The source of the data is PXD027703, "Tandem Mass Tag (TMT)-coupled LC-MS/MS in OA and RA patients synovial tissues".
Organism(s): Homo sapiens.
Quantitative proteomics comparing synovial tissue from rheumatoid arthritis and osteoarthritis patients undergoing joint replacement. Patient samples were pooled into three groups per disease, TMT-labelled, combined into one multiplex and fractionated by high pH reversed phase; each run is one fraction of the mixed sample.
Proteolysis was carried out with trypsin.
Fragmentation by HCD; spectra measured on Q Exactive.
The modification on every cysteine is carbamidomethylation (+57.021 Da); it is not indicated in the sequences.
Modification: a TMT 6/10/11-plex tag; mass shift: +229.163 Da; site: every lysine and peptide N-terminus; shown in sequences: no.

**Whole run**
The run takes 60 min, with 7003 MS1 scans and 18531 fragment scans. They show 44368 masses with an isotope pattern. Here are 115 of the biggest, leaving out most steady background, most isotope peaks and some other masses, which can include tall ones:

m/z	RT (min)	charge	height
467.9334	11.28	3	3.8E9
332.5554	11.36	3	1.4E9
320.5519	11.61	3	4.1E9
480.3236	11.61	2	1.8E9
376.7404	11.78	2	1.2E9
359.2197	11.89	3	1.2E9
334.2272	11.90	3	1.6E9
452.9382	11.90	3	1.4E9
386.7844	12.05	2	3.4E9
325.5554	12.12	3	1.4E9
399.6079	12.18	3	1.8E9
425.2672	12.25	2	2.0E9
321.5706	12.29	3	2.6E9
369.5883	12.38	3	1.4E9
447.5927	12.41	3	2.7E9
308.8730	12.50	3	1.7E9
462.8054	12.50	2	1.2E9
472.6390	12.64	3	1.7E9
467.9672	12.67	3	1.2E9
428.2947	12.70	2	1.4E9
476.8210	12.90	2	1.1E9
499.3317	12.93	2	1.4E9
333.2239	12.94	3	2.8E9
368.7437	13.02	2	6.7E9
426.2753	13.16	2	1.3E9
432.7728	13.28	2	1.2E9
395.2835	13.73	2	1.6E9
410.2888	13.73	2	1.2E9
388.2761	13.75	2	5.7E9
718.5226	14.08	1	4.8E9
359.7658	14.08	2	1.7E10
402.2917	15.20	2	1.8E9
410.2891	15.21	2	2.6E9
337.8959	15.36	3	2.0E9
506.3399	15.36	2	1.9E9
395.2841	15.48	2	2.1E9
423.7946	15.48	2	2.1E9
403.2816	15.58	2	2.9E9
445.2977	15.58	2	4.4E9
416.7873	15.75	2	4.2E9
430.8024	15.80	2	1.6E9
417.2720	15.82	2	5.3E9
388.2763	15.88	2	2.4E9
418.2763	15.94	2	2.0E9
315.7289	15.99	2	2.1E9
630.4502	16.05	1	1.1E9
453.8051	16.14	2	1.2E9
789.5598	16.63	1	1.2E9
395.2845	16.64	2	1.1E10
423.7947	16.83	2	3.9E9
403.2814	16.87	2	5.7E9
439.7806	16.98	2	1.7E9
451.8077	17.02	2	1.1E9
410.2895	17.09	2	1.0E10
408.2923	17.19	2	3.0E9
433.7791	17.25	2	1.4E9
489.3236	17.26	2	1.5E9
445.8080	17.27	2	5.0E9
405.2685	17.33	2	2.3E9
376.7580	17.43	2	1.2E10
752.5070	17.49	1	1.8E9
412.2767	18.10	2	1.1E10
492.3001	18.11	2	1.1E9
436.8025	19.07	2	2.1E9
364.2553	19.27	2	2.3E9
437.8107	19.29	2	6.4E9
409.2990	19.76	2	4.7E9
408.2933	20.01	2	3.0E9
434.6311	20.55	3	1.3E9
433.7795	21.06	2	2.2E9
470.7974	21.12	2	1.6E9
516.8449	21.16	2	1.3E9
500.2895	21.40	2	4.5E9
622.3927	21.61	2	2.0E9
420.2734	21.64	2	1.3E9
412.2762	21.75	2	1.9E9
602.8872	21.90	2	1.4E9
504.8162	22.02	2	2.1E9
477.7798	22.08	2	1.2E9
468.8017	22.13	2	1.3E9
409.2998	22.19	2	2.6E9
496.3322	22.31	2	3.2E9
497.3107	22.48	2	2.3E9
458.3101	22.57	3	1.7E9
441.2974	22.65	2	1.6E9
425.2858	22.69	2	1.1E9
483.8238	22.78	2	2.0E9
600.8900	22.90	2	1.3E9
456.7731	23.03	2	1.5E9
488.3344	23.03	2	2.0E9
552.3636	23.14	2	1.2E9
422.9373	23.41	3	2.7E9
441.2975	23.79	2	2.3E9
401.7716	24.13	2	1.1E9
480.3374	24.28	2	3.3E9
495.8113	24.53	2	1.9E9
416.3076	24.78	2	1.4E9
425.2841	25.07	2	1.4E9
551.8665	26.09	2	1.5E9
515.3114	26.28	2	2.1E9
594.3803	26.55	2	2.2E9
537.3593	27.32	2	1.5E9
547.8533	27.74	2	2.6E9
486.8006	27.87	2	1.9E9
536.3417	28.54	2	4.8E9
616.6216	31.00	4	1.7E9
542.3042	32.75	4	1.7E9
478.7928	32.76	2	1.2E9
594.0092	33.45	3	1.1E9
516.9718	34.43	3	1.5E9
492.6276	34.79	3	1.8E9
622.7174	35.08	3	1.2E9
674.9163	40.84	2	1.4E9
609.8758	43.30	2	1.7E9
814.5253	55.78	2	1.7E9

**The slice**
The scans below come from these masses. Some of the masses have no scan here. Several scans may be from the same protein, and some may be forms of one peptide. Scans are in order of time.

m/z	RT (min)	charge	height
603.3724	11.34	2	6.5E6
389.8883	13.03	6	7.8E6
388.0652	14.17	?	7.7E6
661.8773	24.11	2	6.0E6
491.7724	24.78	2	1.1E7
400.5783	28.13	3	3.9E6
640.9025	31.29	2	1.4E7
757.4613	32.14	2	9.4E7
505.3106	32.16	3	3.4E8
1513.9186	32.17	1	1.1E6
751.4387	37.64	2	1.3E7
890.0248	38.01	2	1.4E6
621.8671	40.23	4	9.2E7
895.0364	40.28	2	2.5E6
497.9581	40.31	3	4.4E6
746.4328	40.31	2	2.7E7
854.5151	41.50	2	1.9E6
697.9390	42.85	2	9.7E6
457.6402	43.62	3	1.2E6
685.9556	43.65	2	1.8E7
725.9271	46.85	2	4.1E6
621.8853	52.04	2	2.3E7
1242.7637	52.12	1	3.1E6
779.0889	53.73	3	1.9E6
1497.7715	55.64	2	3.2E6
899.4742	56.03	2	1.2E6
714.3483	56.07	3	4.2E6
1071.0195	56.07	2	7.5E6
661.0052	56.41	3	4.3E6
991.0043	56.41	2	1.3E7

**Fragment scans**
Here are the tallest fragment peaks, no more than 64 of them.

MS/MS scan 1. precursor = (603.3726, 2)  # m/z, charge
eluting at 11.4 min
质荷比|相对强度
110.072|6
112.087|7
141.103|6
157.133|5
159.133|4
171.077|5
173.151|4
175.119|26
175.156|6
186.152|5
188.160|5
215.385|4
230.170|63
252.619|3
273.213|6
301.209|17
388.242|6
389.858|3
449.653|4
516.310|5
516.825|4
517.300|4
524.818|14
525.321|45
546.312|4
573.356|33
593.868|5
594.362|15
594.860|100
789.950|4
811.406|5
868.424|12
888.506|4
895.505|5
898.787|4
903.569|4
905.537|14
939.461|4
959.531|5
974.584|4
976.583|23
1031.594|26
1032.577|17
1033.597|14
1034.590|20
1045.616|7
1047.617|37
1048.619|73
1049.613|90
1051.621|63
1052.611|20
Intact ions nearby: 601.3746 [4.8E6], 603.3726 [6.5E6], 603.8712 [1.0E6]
Best candidate: ASSAKQR
Estimated probability: 45%
Labelled peaks:
ion	m/z
p-NH3++	594.860
whole tag	230.170
y1	175.119
b1	301.209
p-H2O++	594.362
y6	905.537
Imm-R-NH3	112.087
a1	273.213
b2	388.242
b6++	516.310
b4	546.312
b5	903.569
y6-NH3	888.506

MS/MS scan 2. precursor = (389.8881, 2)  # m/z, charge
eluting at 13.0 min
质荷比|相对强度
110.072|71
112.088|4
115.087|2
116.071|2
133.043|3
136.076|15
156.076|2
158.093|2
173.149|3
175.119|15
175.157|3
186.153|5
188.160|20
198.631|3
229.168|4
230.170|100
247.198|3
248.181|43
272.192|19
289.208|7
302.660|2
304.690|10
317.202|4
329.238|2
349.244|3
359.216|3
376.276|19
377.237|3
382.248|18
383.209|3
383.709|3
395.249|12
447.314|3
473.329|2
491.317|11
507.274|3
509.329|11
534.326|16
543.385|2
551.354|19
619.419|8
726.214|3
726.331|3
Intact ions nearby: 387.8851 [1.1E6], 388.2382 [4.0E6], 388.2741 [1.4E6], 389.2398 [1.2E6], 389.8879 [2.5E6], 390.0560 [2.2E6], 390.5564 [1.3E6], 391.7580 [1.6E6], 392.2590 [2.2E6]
Best candidate: unassigned

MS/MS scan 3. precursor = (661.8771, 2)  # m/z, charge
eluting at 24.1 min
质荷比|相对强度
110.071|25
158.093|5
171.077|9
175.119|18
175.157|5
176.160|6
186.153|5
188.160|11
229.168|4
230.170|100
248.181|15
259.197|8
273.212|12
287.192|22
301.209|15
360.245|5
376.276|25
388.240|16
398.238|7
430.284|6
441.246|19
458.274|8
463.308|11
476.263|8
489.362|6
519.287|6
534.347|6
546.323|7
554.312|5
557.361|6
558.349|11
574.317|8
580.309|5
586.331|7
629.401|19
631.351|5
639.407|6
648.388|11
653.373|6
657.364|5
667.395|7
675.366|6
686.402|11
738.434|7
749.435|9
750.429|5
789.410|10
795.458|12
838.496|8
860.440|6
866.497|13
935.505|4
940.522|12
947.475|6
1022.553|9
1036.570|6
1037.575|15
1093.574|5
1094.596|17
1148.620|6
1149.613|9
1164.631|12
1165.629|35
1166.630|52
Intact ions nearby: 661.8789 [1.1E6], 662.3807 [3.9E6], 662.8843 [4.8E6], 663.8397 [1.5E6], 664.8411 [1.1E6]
Best candidate: ASWTNASK
Estimated probability: 99%
Labelled peaks:
ion	m/z
whole tag	230.170
y1	376.276
b2	388.240
b1	301.209
a1	273.212
y2	463.308
y4	648.388
b5	789.410
y5	749.435
y7	1022.553
b3	574.317
a3	546.323
b6	860.440
p-NH3++	653.373
b4	675.366
y3	534.347
b7	947.475
b4-H2O	657.364
a2	360.245
y6	935.505

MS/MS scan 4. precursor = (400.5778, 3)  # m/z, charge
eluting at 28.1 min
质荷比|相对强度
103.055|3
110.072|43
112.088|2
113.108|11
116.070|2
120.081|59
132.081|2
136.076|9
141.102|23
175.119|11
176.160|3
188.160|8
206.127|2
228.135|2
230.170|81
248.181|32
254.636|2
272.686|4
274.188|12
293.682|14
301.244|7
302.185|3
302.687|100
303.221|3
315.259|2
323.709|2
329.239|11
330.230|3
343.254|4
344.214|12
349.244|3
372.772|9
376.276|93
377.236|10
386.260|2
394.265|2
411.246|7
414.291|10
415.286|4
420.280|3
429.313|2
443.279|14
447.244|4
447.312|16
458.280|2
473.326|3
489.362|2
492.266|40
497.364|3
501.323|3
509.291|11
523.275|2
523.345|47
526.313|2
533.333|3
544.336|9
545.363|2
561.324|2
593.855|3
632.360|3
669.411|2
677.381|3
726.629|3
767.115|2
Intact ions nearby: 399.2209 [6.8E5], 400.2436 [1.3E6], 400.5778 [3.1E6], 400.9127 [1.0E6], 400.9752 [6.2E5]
Best candidate: no peptide assigned

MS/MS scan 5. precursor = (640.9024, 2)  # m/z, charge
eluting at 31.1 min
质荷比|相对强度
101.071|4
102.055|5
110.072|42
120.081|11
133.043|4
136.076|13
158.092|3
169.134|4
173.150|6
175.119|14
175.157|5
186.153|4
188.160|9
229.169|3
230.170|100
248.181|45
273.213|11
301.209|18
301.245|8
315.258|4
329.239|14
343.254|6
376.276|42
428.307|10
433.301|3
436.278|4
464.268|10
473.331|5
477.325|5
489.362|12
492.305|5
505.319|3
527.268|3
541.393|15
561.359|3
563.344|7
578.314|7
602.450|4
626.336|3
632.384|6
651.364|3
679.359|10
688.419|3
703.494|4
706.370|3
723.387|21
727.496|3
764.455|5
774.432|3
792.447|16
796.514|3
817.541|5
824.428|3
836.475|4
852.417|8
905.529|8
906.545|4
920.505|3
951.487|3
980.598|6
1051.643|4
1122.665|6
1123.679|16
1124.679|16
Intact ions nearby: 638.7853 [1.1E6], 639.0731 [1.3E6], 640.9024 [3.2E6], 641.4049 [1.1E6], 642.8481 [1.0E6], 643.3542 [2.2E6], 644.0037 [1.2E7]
Best candidate: AYNTLIK
Estimated probability: 99%
Labelled peaks:
ion	m/z
whole tag	230.170
y1	376.276
b1	301.209
b5	792.447
Imm-Y	136.076
y2	489.362
a1	273.213
b4	679.359
b2	464.268
b6	905.529
b3	578.314
y6	980.598
p-NH3++	632.384
a5	764.455
y5	817.541
a2	436.278
y4	703.494
y3	602.450
a4	651.364
b5-H2O	774.432

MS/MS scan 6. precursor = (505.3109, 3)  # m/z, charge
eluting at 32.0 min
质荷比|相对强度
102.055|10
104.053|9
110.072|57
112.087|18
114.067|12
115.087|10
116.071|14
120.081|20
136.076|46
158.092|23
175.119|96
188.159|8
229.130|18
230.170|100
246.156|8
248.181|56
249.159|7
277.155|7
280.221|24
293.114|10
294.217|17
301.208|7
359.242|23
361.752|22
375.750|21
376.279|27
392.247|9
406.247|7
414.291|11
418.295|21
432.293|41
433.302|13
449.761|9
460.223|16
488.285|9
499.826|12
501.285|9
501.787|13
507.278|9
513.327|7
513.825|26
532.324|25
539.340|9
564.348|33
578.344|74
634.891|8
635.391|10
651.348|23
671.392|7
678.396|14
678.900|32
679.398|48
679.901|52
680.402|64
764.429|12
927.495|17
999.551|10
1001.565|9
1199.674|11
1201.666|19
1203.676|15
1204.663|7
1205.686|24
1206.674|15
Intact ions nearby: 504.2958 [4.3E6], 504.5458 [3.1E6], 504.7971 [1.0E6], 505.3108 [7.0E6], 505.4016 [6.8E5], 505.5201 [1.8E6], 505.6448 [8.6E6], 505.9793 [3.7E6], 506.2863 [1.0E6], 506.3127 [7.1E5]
Best candidate: KYLYEIAR
Estimated probability: 99%
Labelled peaks:
ion	m/z
whole tag	230.170
y1	175.119
b5++	578.344
Imm-Y	136.076
b3++	432.293
b4++	513.825
y5	651.348
y3	359.242
y1-NH3	158.092
b2++	375.750
y2-NH3	229.130
Imm-R-NH3	112.087
b1++	294.217
y7	927.495
y6	764.429
Imm-E	102.055
b6++ M+1	635.391
y4	488.285
y2	246.156
b6++	634.891

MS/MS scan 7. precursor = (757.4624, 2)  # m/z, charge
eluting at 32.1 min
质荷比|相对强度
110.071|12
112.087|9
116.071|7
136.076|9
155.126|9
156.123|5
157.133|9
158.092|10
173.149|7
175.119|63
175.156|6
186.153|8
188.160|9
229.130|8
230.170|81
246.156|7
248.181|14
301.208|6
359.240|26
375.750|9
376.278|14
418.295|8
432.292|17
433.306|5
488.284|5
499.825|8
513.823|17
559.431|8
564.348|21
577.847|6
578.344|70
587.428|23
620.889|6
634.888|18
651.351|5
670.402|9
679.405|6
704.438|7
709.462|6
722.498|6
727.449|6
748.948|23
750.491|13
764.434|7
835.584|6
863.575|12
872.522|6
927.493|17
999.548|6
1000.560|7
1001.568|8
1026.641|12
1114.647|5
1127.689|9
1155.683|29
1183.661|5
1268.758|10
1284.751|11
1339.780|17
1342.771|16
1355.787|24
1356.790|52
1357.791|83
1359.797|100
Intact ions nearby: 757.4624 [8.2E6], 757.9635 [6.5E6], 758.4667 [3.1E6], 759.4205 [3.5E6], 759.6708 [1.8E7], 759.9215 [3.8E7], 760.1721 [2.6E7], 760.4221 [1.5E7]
The same neutral mass as scan 6, in a different charge state and at about the same time. The peaks in common include that scan's b6++, y1, y2, y3, y4, y5, y6 and y7.
Best candidate: KYLYEIAR
Estimated probability: 99%
Labelled peaks:
ion	m/z
whole tag	230.170
b5++	578.344
y1	175.119
b5	1155.683
y3	359.240
b1	587.428
p-NH3++	748.948
b6++	634.888
y7	927.493
b4++	513.823
b2	750.491
b3	863.575
b4	1026.641
y1-NH3	158.092
b6	1268.758
Imm-Y	136.076
b7++	670.402
Imm-R-NH3	112.087
a5	1127.689
y2-NH3	229.130
a1	559.431
y2	246.156
y6	764.434
a2	722.498
a3	835.584
y5	651.351
y4	488.284

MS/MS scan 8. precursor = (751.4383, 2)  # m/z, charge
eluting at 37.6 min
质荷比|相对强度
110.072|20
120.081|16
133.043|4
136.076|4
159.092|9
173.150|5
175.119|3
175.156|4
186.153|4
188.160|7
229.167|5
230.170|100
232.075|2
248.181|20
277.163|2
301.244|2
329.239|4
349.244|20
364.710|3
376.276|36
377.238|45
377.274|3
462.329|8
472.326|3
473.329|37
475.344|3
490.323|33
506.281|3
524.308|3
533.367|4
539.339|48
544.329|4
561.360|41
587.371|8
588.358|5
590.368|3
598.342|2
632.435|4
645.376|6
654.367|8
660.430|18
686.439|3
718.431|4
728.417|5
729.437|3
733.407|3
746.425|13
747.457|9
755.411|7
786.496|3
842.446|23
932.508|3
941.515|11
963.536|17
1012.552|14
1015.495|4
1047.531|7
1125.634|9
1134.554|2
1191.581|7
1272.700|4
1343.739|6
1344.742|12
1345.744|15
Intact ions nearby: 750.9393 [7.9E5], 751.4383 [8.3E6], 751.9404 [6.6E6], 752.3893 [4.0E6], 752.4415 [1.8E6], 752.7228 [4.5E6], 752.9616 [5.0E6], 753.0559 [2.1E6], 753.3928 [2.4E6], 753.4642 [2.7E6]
Best candidate: FLAVSTDYK
Estimated probability: 99%
Labelled peaks:
ion	m/z
whole tag	230.170
y2	539.339
b1	377.238
b3	561.360
y1	376.276
b2	490.323
y5	842.446
a1	349.244
b4	660.430
b7	963.536
Imm-F	120.081
y7	1012.552
y6	941.515
y8	1125.634
b5	747.457
y3	654.367
a2	462.329
y4	755.411
Imm-Y	136.076
a3	533.367
a4	632.435

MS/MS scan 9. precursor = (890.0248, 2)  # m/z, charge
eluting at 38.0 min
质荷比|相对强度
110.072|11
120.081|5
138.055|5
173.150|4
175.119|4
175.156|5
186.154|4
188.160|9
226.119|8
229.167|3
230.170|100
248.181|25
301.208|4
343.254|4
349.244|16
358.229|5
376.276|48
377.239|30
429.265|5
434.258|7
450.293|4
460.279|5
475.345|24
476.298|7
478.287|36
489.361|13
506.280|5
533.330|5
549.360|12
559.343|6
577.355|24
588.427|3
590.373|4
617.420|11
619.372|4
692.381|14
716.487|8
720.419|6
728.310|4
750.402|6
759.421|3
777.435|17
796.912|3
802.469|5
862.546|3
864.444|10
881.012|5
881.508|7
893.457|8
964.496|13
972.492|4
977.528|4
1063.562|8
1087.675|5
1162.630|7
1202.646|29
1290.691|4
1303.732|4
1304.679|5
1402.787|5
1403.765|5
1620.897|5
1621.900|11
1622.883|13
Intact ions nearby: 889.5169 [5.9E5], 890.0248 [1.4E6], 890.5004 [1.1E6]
Best candidate: FVTDSNAVVQLK
Estimated probability: 99%
Labelled peaks:
ion	m/z
whole tag	230.170
y1	376.276
b1	377.239
b3	577.355
a1	349.244
b4	692.381
y2	489.361
b7	964.496
a3	549.360
y3	617.420
b8	1063.562
y4	716.487
b6	893.457
b9	1162.630
p-NH3++	881.508
b3-H2O	559.343
y8	1087.675
Imm-F	120.081
p-H2O++	881.012
b11	1403.765
b10	1290.691
y10	1303.732

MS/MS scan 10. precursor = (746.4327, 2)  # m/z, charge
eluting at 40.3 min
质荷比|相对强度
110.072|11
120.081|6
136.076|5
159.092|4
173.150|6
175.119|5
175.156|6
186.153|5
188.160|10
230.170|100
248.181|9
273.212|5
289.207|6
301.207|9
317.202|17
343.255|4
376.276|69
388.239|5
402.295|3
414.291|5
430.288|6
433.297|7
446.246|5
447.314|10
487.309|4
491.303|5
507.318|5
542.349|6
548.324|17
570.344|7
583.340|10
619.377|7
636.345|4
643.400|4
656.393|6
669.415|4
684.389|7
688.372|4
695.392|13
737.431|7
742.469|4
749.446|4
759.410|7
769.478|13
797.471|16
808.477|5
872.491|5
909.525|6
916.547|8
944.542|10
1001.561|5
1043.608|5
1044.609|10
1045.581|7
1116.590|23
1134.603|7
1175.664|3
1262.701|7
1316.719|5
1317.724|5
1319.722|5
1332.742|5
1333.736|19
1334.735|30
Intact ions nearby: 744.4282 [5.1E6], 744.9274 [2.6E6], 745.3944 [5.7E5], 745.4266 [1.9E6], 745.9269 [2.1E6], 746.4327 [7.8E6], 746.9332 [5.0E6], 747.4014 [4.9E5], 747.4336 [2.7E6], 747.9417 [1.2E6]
Best candidate: SLH(+15.99)TLFGDK
Estimated probability: 90%
Labelled peaks:
ion	m/z
whole tag	230.170
y1	376.276
b8	1116.590
y3	548.324
b1	317.202
b5	797.471
a5	769.478
y4	695.392
Imm-H	110.072
b3	583.340
b6	944.542
a6	916.547
b4	684.389
p-H2O++	737.431
a1	289.207
a4	656.393
Imm-F	120.081
b2	430.288
y6	909.525
y2	491.303
y5	808.477
b7	1001.561
a2	402.295
y8	1175.664

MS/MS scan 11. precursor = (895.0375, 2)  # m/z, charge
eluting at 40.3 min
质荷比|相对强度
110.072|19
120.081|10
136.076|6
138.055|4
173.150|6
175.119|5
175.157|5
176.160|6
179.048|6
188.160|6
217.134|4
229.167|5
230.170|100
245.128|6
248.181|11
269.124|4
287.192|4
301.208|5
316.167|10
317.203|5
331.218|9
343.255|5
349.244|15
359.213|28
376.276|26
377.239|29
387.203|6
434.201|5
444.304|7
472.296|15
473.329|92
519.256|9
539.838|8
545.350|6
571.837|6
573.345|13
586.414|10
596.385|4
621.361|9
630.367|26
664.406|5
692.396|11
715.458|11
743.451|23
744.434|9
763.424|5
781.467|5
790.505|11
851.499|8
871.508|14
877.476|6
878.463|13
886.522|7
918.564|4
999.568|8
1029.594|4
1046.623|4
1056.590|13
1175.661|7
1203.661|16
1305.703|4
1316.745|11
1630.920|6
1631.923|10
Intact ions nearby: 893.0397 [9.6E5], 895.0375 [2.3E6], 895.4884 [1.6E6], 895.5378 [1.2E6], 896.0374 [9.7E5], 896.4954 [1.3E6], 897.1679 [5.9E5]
Best candidate: ELTGIQQGFLPK
Estimated probability: 99%
Labelled peaks:
ion	m/z
whole tag	230.170
y2	473.329
b1	359.213
y1	376.276
b4	630.367
b5	743.451
b9	1203.661
b2	472.296
b6	871.508
b3	573.345
b8	1056.590
y5	790.505
a5	715.458
b10	1316.745
y3	586.414
Imm-F	120.081
a1	331.218
b7	999.568
a2	444.304
a9	1175.661
p-NH3++	886.522
y8-NH3++	571.837
a3	545.350
y6	918.564
y7	1046.623
y7-NH3	1029.594

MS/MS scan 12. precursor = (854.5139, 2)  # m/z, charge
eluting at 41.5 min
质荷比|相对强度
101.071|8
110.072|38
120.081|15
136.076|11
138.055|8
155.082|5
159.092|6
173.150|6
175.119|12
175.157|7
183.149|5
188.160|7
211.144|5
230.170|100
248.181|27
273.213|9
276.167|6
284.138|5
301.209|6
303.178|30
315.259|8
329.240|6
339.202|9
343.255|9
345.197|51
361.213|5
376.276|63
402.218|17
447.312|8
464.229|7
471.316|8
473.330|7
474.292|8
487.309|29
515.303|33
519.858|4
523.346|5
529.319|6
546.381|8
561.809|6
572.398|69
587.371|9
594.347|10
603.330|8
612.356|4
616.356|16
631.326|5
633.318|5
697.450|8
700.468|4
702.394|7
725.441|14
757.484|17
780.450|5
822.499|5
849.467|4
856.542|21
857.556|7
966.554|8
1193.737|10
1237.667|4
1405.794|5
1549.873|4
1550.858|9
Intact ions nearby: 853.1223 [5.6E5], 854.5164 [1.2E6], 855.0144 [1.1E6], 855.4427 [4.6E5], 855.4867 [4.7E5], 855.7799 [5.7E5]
Best candidate: N(+0.98)GIPIQPWPVK
Estimated probability: 99%
Labelled peaks:
ion	m/z
whole tag	230.170
y3	572.398
y1	376.276
b1	345.197
b3	515.303
a3	487.309
b2	402.218
b5	725.441
b4-H2O	594.347
PIQ internal	339.202
y6-NH3	966.554
Imm-Q	101.071
Imm-W	159.092
b4	612.356

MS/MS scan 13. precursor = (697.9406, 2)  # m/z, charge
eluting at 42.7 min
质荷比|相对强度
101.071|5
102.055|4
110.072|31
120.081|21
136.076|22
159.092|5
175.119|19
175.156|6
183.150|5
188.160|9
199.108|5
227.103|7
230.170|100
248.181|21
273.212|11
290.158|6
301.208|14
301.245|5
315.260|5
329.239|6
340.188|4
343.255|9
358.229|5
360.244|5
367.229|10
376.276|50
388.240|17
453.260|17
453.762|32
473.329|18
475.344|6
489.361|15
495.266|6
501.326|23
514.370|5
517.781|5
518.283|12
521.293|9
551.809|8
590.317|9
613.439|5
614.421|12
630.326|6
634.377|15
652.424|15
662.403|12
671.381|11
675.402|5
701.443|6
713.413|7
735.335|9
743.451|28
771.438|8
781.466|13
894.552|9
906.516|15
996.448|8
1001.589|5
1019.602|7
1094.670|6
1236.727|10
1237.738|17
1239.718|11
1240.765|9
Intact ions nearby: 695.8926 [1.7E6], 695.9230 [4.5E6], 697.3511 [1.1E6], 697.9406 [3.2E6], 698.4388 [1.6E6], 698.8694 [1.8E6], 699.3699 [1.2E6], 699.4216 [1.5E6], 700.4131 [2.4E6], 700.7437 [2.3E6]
Best candidate: ASLIEYIK
Estimated probability: 99%
Labelled peaks:
ion	m/z
whole tag	230.170
y1	376.276
b5	743.451
b3	501.326
Imm-Y	136.076
a3	473.329
b2	388.240
y2	489.361
b6	906.516
y3	652.424
b1	301.208
y4	781.466
a1	273.212
y5	894.552
b7	1019.602
y7	1094.670
b7-H2O	1001.589
a2	360.244
Imm-E	102.055

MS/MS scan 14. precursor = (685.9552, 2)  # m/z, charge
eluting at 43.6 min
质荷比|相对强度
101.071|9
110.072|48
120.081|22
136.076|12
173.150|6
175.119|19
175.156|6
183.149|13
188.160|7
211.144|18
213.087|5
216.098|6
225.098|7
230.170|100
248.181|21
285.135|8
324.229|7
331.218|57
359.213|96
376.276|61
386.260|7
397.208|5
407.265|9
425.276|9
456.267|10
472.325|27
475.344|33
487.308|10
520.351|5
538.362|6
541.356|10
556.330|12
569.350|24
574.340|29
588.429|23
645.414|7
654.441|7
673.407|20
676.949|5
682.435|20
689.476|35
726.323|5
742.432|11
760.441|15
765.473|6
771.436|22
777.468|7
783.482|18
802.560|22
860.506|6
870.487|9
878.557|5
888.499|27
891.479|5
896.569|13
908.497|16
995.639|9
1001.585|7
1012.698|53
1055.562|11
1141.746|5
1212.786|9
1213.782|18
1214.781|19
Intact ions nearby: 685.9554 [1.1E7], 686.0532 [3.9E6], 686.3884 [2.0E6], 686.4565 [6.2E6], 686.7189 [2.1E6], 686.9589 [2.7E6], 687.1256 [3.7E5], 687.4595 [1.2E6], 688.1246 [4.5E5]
Best candidate: EPLLTLVK
Estimated probability: 99%
Labelled peaks:
ion	m/z
whole tag	230.170
b1	359.213
y1	376.276
a1	331.218
y7	1012.698
y4	689.476
y2	475.344
b3	569.350
y3	588.429
y5	802.560
b4	682.435
b5	783.482
PL internal	211.144
PL-CO internal	183.149
b6	896.569
a3	541.356
b2	456.267
b7	995.639
PLLT internal	425.276
a4	654.441
PLL internal	324.229
b5-H2O	765.473
PLLTL internal	538.362
b6-H2O	878.557
p-H2O++	676.949

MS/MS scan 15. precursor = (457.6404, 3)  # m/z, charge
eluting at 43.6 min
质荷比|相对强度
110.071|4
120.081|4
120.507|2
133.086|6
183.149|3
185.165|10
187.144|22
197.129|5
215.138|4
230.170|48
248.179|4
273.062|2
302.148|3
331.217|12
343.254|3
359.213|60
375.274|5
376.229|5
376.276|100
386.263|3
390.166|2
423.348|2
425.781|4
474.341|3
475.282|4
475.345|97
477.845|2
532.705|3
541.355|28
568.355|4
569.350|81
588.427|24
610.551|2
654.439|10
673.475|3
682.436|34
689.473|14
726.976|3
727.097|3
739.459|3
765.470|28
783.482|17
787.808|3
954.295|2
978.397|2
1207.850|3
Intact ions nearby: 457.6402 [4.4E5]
The same neutral mass as scan 14, at another charge and at about the same time. Recurring here: scan 14's b1, b3, b4, b5, y1, y2, y3 and y4.
Best candidate: EPLLTLVK
Estimated probability: 99%
Labelled peaks:
ion	m/z
y1	376.276
y2	475.345
b3	569.350
b1	359.213
whole tag	230.170
b4	682.436
a3	541.355
b5-H2O	765.470
y3	588.427
LT-CO internal	187.144
b5	783.482
y4	689.473
a1	331.217
a4	654.439
LT-H2O internal	197.129
LT internal	215.138

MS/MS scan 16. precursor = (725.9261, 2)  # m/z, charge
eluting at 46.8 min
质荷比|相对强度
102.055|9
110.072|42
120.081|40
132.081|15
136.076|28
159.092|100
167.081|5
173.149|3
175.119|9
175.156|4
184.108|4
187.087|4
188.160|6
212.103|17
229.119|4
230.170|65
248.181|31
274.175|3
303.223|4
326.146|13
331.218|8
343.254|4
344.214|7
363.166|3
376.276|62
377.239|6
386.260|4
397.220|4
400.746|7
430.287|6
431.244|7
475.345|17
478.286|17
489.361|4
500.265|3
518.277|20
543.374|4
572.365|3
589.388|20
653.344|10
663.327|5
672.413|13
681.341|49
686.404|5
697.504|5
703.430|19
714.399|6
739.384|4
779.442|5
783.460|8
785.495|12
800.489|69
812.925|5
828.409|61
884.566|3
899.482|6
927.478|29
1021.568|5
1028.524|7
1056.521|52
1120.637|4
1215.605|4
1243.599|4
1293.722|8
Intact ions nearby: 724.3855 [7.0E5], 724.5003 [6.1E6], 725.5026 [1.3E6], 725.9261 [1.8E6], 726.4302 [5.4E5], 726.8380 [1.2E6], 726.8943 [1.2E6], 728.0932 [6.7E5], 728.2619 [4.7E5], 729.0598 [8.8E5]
Best candidate: TVLELVTQYR
Estimated probability: 90%
Labelled peaks:
ion	m/z
whole tag	230.170
Imm-Y	136.076
b4	672.413
b5	785.495
Imm-E	102.055
y1	175.119
b1	331.218
b2	430.287
y8	1021.568
y6	779.442
y9	1120.637
b3	543.374
a1	303.223
b6	884.566

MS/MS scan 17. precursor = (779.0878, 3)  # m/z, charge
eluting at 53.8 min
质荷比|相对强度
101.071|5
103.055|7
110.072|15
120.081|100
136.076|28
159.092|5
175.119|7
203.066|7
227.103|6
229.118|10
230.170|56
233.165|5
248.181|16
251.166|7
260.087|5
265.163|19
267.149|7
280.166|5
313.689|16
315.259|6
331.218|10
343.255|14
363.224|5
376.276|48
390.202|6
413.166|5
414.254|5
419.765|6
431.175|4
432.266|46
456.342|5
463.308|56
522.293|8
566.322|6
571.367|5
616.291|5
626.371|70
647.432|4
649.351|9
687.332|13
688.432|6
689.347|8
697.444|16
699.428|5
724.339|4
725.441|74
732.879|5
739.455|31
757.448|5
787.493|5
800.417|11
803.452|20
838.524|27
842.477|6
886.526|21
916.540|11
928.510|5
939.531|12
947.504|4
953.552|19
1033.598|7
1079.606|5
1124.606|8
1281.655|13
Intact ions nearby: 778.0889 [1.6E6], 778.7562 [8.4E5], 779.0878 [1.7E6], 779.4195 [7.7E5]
Best candidate: not identified

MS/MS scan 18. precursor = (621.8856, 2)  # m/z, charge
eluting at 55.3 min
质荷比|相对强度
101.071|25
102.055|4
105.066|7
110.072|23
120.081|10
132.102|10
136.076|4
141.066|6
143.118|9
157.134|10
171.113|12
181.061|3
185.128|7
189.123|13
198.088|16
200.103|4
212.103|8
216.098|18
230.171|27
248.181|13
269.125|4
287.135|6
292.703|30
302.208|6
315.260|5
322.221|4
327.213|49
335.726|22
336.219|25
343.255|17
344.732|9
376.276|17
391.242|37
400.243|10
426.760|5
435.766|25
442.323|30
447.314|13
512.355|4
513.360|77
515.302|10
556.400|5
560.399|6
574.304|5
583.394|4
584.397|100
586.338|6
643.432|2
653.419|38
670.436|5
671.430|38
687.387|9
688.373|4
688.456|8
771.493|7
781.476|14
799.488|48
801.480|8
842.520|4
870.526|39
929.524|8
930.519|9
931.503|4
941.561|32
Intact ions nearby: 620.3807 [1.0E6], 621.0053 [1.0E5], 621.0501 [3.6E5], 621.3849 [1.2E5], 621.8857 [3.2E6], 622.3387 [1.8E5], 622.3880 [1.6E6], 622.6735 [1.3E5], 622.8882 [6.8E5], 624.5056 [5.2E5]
Best candidate: LVAASQAALGL
Estimated probability: 99%
Labelled peaks:
ion	m/z
b4	584.397
b3	513.360
b6	799.488
b7	870.526
b5-H2O	653.419
b5	671.430
b8	941.561
b2	442.323
whole tag	230.171
Imm-Q	101.071
SQ internal	216.098
b1	343.255
SQ-H2O internal	198.088
b6-H2O	781.476
y2	189.123
y2-H2O	171.113
AL-CO internal	157.134
y1	132.102
AL internal	185.128
a6	771.493
ASQ internal	287.135
y3	302.208
a4	556.400
a1	315.260
QA internal	200.103
ASQ-H2O internal	269.125
a5	643.432

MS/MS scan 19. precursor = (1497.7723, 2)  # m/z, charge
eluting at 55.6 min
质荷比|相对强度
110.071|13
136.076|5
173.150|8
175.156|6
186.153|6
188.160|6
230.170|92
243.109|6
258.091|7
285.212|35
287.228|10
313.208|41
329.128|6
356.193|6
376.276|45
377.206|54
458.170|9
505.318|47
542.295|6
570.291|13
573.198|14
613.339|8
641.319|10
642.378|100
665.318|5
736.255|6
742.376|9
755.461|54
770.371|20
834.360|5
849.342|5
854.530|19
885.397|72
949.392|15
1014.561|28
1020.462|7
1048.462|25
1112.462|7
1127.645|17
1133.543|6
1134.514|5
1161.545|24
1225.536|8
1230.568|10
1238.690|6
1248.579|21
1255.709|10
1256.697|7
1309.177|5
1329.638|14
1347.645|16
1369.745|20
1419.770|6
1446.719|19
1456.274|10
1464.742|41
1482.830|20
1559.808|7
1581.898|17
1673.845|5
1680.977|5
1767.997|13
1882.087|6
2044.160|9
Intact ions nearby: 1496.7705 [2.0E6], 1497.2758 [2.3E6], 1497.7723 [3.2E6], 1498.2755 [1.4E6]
Best candidate: M(+15.99)PCAEDYLSVVLNQLCVLHEK with an M+2 precursor
Estimated probability: 99%
Labelled peaks:
ion	m/z
y3	642.378
whole tag	230.170
b6-CH4SO	885.397
b1	377.206
y4	755.461
y2	505.318
y1	376.276
y6	1014.561
b7-CH4SO	1048.462
b8-CH4SO	1161.545
b9-CH4SO	1248.579
y10	1482.830
b5-CH4SO	770.371
y9	1369.745
y5	854.530
b11-CH4SO	1446.719
y11	1581.898
y7	1127.645
b10-CH4SO	1347.645
b6	949.392
PCAED internal	573.198
b3-CH4SO	570.291
y13	1767.997
Imm-H	110.071
y8	1255.709
PCAE internal	458.170
y15	2044.160
b8	1225.536
b7	1112.462
PC internal	258.091
LNQ internal	356.193
PCA internal	329.128
NQ internal	243.109
b13-CH4SO	1673.845
y12	1680.977
Imm-Y	136.076

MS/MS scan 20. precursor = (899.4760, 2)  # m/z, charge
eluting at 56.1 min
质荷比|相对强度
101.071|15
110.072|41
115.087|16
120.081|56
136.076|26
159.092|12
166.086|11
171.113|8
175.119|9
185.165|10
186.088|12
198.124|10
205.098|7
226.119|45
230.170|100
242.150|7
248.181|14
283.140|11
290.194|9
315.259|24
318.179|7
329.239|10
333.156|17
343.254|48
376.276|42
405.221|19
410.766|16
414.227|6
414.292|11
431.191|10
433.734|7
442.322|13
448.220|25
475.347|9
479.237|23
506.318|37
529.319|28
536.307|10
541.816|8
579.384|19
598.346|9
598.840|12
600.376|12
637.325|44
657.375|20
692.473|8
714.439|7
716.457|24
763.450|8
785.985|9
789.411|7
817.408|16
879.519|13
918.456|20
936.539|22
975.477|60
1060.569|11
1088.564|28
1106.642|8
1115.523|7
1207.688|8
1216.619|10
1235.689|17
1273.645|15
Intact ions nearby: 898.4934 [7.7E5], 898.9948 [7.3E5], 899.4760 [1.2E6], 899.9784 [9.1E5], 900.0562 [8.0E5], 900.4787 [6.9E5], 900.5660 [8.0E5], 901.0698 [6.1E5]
Best candidate: LADQCTGLQGFLVF
Estimated probability: 99%
Labelled peaks:
ion	m/z
whole tag	230.170
b7	975.477
Imm-F	120.081
b1	343.254
b3	529.319
b8	1088.564
a1	315.259
b4	657.375
b6	918.456
QGF internal	333.156
b5	817.408
b10	1273.645
Imm-Q	101.071
a8	1060.569
b2	414.292
y1	166.086
b9	1216.619
GFL internal	318.179
a5	789.411

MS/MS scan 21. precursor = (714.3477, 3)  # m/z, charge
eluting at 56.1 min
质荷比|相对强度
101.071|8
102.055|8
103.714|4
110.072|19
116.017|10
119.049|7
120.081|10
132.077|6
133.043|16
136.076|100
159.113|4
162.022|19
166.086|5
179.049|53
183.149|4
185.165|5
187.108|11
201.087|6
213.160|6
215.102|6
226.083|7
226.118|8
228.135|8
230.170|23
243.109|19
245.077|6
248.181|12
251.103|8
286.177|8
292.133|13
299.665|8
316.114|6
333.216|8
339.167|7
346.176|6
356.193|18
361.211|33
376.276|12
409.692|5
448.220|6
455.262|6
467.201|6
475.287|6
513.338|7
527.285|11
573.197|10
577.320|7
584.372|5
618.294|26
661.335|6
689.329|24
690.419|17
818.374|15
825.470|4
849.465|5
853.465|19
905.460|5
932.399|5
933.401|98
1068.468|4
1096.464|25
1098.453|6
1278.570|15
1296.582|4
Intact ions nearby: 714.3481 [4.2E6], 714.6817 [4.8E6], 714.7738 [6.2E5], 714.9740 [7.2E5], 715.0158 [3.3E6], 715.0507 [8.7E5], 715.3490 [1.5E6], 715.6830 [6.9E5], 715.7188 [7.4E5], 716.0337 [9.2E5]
Best candidate: MPCAEDYLSVVLNQLC
Estimated probability: 99%
Labelled peaks:
ion	m/z
Imm-Y	136.076
b6	933.401
y1	179.049
b1	361.211
b3	618.294
b7	1096.464
b4	689.329
whole tag	230.170
NQ internal	243.109
LNQ internal	356.193
Imm-C(cam)	133.043
b5	818.374
b9-H2O	1278.570
y2	292.133
SV internal	187.108
PCAED internal	573.197
Imm-E	102.055
SVV internal	286.177
Imm-Q	101.071
LN internal	228.135
a1	333.216
AE internal	201.087
VLNQ internal	455.262
ED internal	245.077
VL internal	213.160
a4	661.335
AED internal	316.114
VL-CO internal	185.165
SV-CO internal	159.113
a7	1068.468
b9	1296.582

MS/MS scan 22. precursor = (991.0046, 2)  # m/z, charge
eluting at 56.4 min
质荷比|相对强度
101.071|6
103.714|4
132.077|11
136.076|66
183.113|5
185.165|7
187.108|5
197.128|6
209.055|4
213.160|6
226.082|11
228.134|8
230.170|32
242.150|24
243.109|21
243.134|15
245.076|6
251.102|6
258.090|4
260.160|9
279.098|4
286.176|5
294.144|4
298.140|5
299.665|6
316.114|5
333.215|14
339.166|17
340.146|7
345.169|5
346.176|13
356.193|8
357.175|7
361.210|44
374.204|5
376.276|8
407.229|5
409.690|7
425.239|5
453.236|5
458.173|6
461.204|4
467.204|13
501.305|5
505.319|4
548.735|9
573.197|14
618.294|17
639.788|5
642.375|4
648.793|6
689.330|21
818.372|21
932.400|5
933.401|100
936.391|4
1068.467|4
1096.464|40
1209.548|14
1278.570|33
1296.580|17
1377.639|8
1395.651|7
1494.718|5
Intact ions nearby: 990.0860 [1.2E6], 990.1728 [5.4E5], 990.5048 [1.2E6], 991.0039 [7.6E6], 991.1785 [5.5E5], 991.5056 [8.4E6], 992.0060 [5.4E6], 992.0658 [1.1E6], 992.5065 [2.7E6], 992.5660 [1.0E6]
Against scan 21, the neutral mass is about 160.03 Da lighter. The peaks in common include scan 21's b1, b3, b4, b5, b6, b7 and b9.
Best candidate: MPCAEDYLSVVLNQL
Estimated probability: 99%
Labelled peaks:
ion	m/z
b6	933.401
Imm-Y	136.076
b1	361.210
b7	1096.464
b9-H2O	1278.570
whole tag	230.170
y2-H2O	242.150
b4	689.330
NQ internal	243.109
b5	818.372
b9	1296.580
b3	618.294
y2-NH3	243.134
b8	1209.548
PCAED internal	573.197
a1	333.215
y2	260.160
b10-H2O	1377.639
y3-H2O	356.193
LN internal	228.134
y3-NH3	357.175
VL-CO internal	185.165
b10	1395.651
VL internal	213.160
DY-CO internal	251.102
ED internal	245.076
Imm-Q	101.071
PCAE internal	458.173
y3	374.204
AED internal	316.114
SV internal	187.108
b11	1494.718
SVV internal	286.176
a7	1068.467
PC internal	258.090
DY internal	279.098

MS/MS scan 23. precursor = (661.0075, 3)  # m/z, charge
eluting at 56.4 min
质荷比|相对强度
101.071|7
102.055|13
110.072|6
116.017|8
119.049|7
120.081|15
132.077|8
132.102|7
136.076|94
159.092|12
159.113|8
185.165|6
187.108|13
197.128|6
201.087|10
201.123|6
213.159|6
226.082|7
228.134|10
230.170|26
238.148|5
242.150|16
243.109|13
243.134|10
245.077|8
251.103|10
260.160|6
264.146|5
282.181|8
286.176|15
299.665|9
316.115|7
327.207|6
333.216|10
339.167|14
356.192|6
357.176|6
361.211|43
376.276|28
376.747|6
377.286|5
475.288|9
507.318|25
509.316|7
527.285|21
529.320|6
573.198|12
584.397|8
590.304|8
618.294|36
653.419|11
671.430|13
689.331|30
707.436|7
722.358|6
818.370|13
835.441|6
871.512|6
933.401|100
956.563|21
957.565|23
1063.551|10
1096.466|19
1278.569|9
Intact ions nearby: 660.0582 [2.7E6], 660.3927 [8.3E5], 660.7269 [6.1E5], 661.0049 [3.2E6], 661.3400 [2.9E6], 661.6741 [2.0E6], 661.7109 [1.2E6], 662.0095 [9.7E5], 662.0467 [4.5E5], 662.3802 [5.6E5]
The same neutral mass as scan 22, in a different charge state and at about the same time. Shared peaks include that scan's b1, b3, b4, b5, b6, b7 and y2.
Best candidate: MPCAEDYLSVVLNQL
Estimated probability: 99%
Labelled peaks:
ion	m/z
b6	933.401
Imm-Y	136.076
b1	361.211
b3	618.294
b4	689.331
whole tag	230.170
b7	1096.466
y2-H2O	242.150
SVV internal	286.176
SV internal	187.108
NQ internal	243.109
b5	818.370
Imm-E	102.055
PCAED internal	573.198
y2-NH3	243.134
a1	333.216
LN internal	228.134
AE internal	201.087
b9-H2O	1278.569
SV-CO internal	159.113
a3	590.304
ED internal	245.077
y1	132.102
AED internal	316.115
Imm-Q	101.071
y3-H2O	356.192
LS internal	201.123
VL-CO internal	185.165
y3-NH3	357.176
VL internal	213.159
y2	260.160

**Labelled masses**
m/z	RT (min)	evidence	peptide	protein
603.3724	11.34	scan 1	ASSAKQR (only a guess)	ALB, if the peptide is right
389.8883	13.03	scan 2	no label	-
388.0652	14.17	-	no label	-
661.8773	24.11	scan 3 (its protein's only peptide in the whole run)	ASWTNASK	USP9X (or a close relative) (rests on one peptide)
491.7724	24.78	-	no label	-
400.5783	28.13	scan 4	no label	-
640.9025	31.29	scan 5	AYNTLIK	CRAT
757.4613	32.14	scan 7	KYLYEIAR	ALB
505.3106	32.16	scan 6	KYLYEIAR	ALB
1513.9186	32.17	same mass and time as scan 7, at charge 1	KYLYEIAR	ALB
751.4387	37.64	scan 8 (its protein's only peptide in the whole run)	FLAVSTDYK	NDUFA4L2 (rests on one peptide)
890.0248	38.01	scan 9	FVTDSNAVVQLK	CKAP5
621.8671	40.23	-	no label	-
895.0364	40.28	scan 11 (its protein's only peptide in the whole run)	ELTGIQQGFLPK	BAG1 (rests on one peptide)
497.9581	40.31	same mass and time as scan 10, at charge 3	SLH(+15.99)TLFGDK	ALB
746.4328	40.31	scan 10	SLH(+15.99)TLFGDK	ALB
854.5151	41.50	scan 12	N(+0.98)GIPIQPWPVK	OAS3
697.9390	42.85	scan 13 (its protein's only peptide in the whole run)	ASLIEYIK	CPM (rests on one peptide)
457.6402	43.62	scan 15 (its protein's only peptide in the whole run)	EPLLTLVK	PSMD2 (rests on one peptide)
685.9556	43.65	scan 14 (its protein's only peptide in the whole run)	EPLLTLVK	PSMD2 (rests on one peptide)
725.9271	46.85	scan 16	TVLELVTQYR	OAS3
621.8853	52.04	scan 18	LVAASQAALGL	ALB
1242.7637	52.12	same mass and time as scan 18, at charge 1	LVAASQAALGL	ALB
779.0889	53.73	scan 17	no label	-
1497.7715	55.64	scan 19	M(+15.99)PCAEDYLSVVLNQLCVLHEK with an M+2 precursor	ALB
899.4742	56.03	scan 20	LADQCTGLQGFLVF	TUBA1B (or a close relative)
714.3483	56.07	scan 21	MPCAEDYLSVVLNQLC	ALB
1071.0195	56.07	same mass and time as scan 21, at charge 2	MPCAEDYLSVVLNQLC	ALB
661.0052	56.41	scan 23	MPCAEDYLSVVLNQL	ALB
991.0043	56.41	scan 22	MPCAEDYLSVVLNQL	ALB

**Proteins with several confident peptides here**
- Scans 6, 7, 10, 18, 19, 21, 22 and 23: 6 peptides of Albumin (ALB, P02768). These scans cover residues 89-97, 161-168, 470-490 and 599-609 of its 609 residues. Scan 1 may belong here too.
- Scans 12 and 16: 2 peptides of 2'-5'-oligoadenylate synthase 3 (OAS3, Q9Y6K5). These scans cover residues 997-1006 and 1074-1084 of its 1087 residues.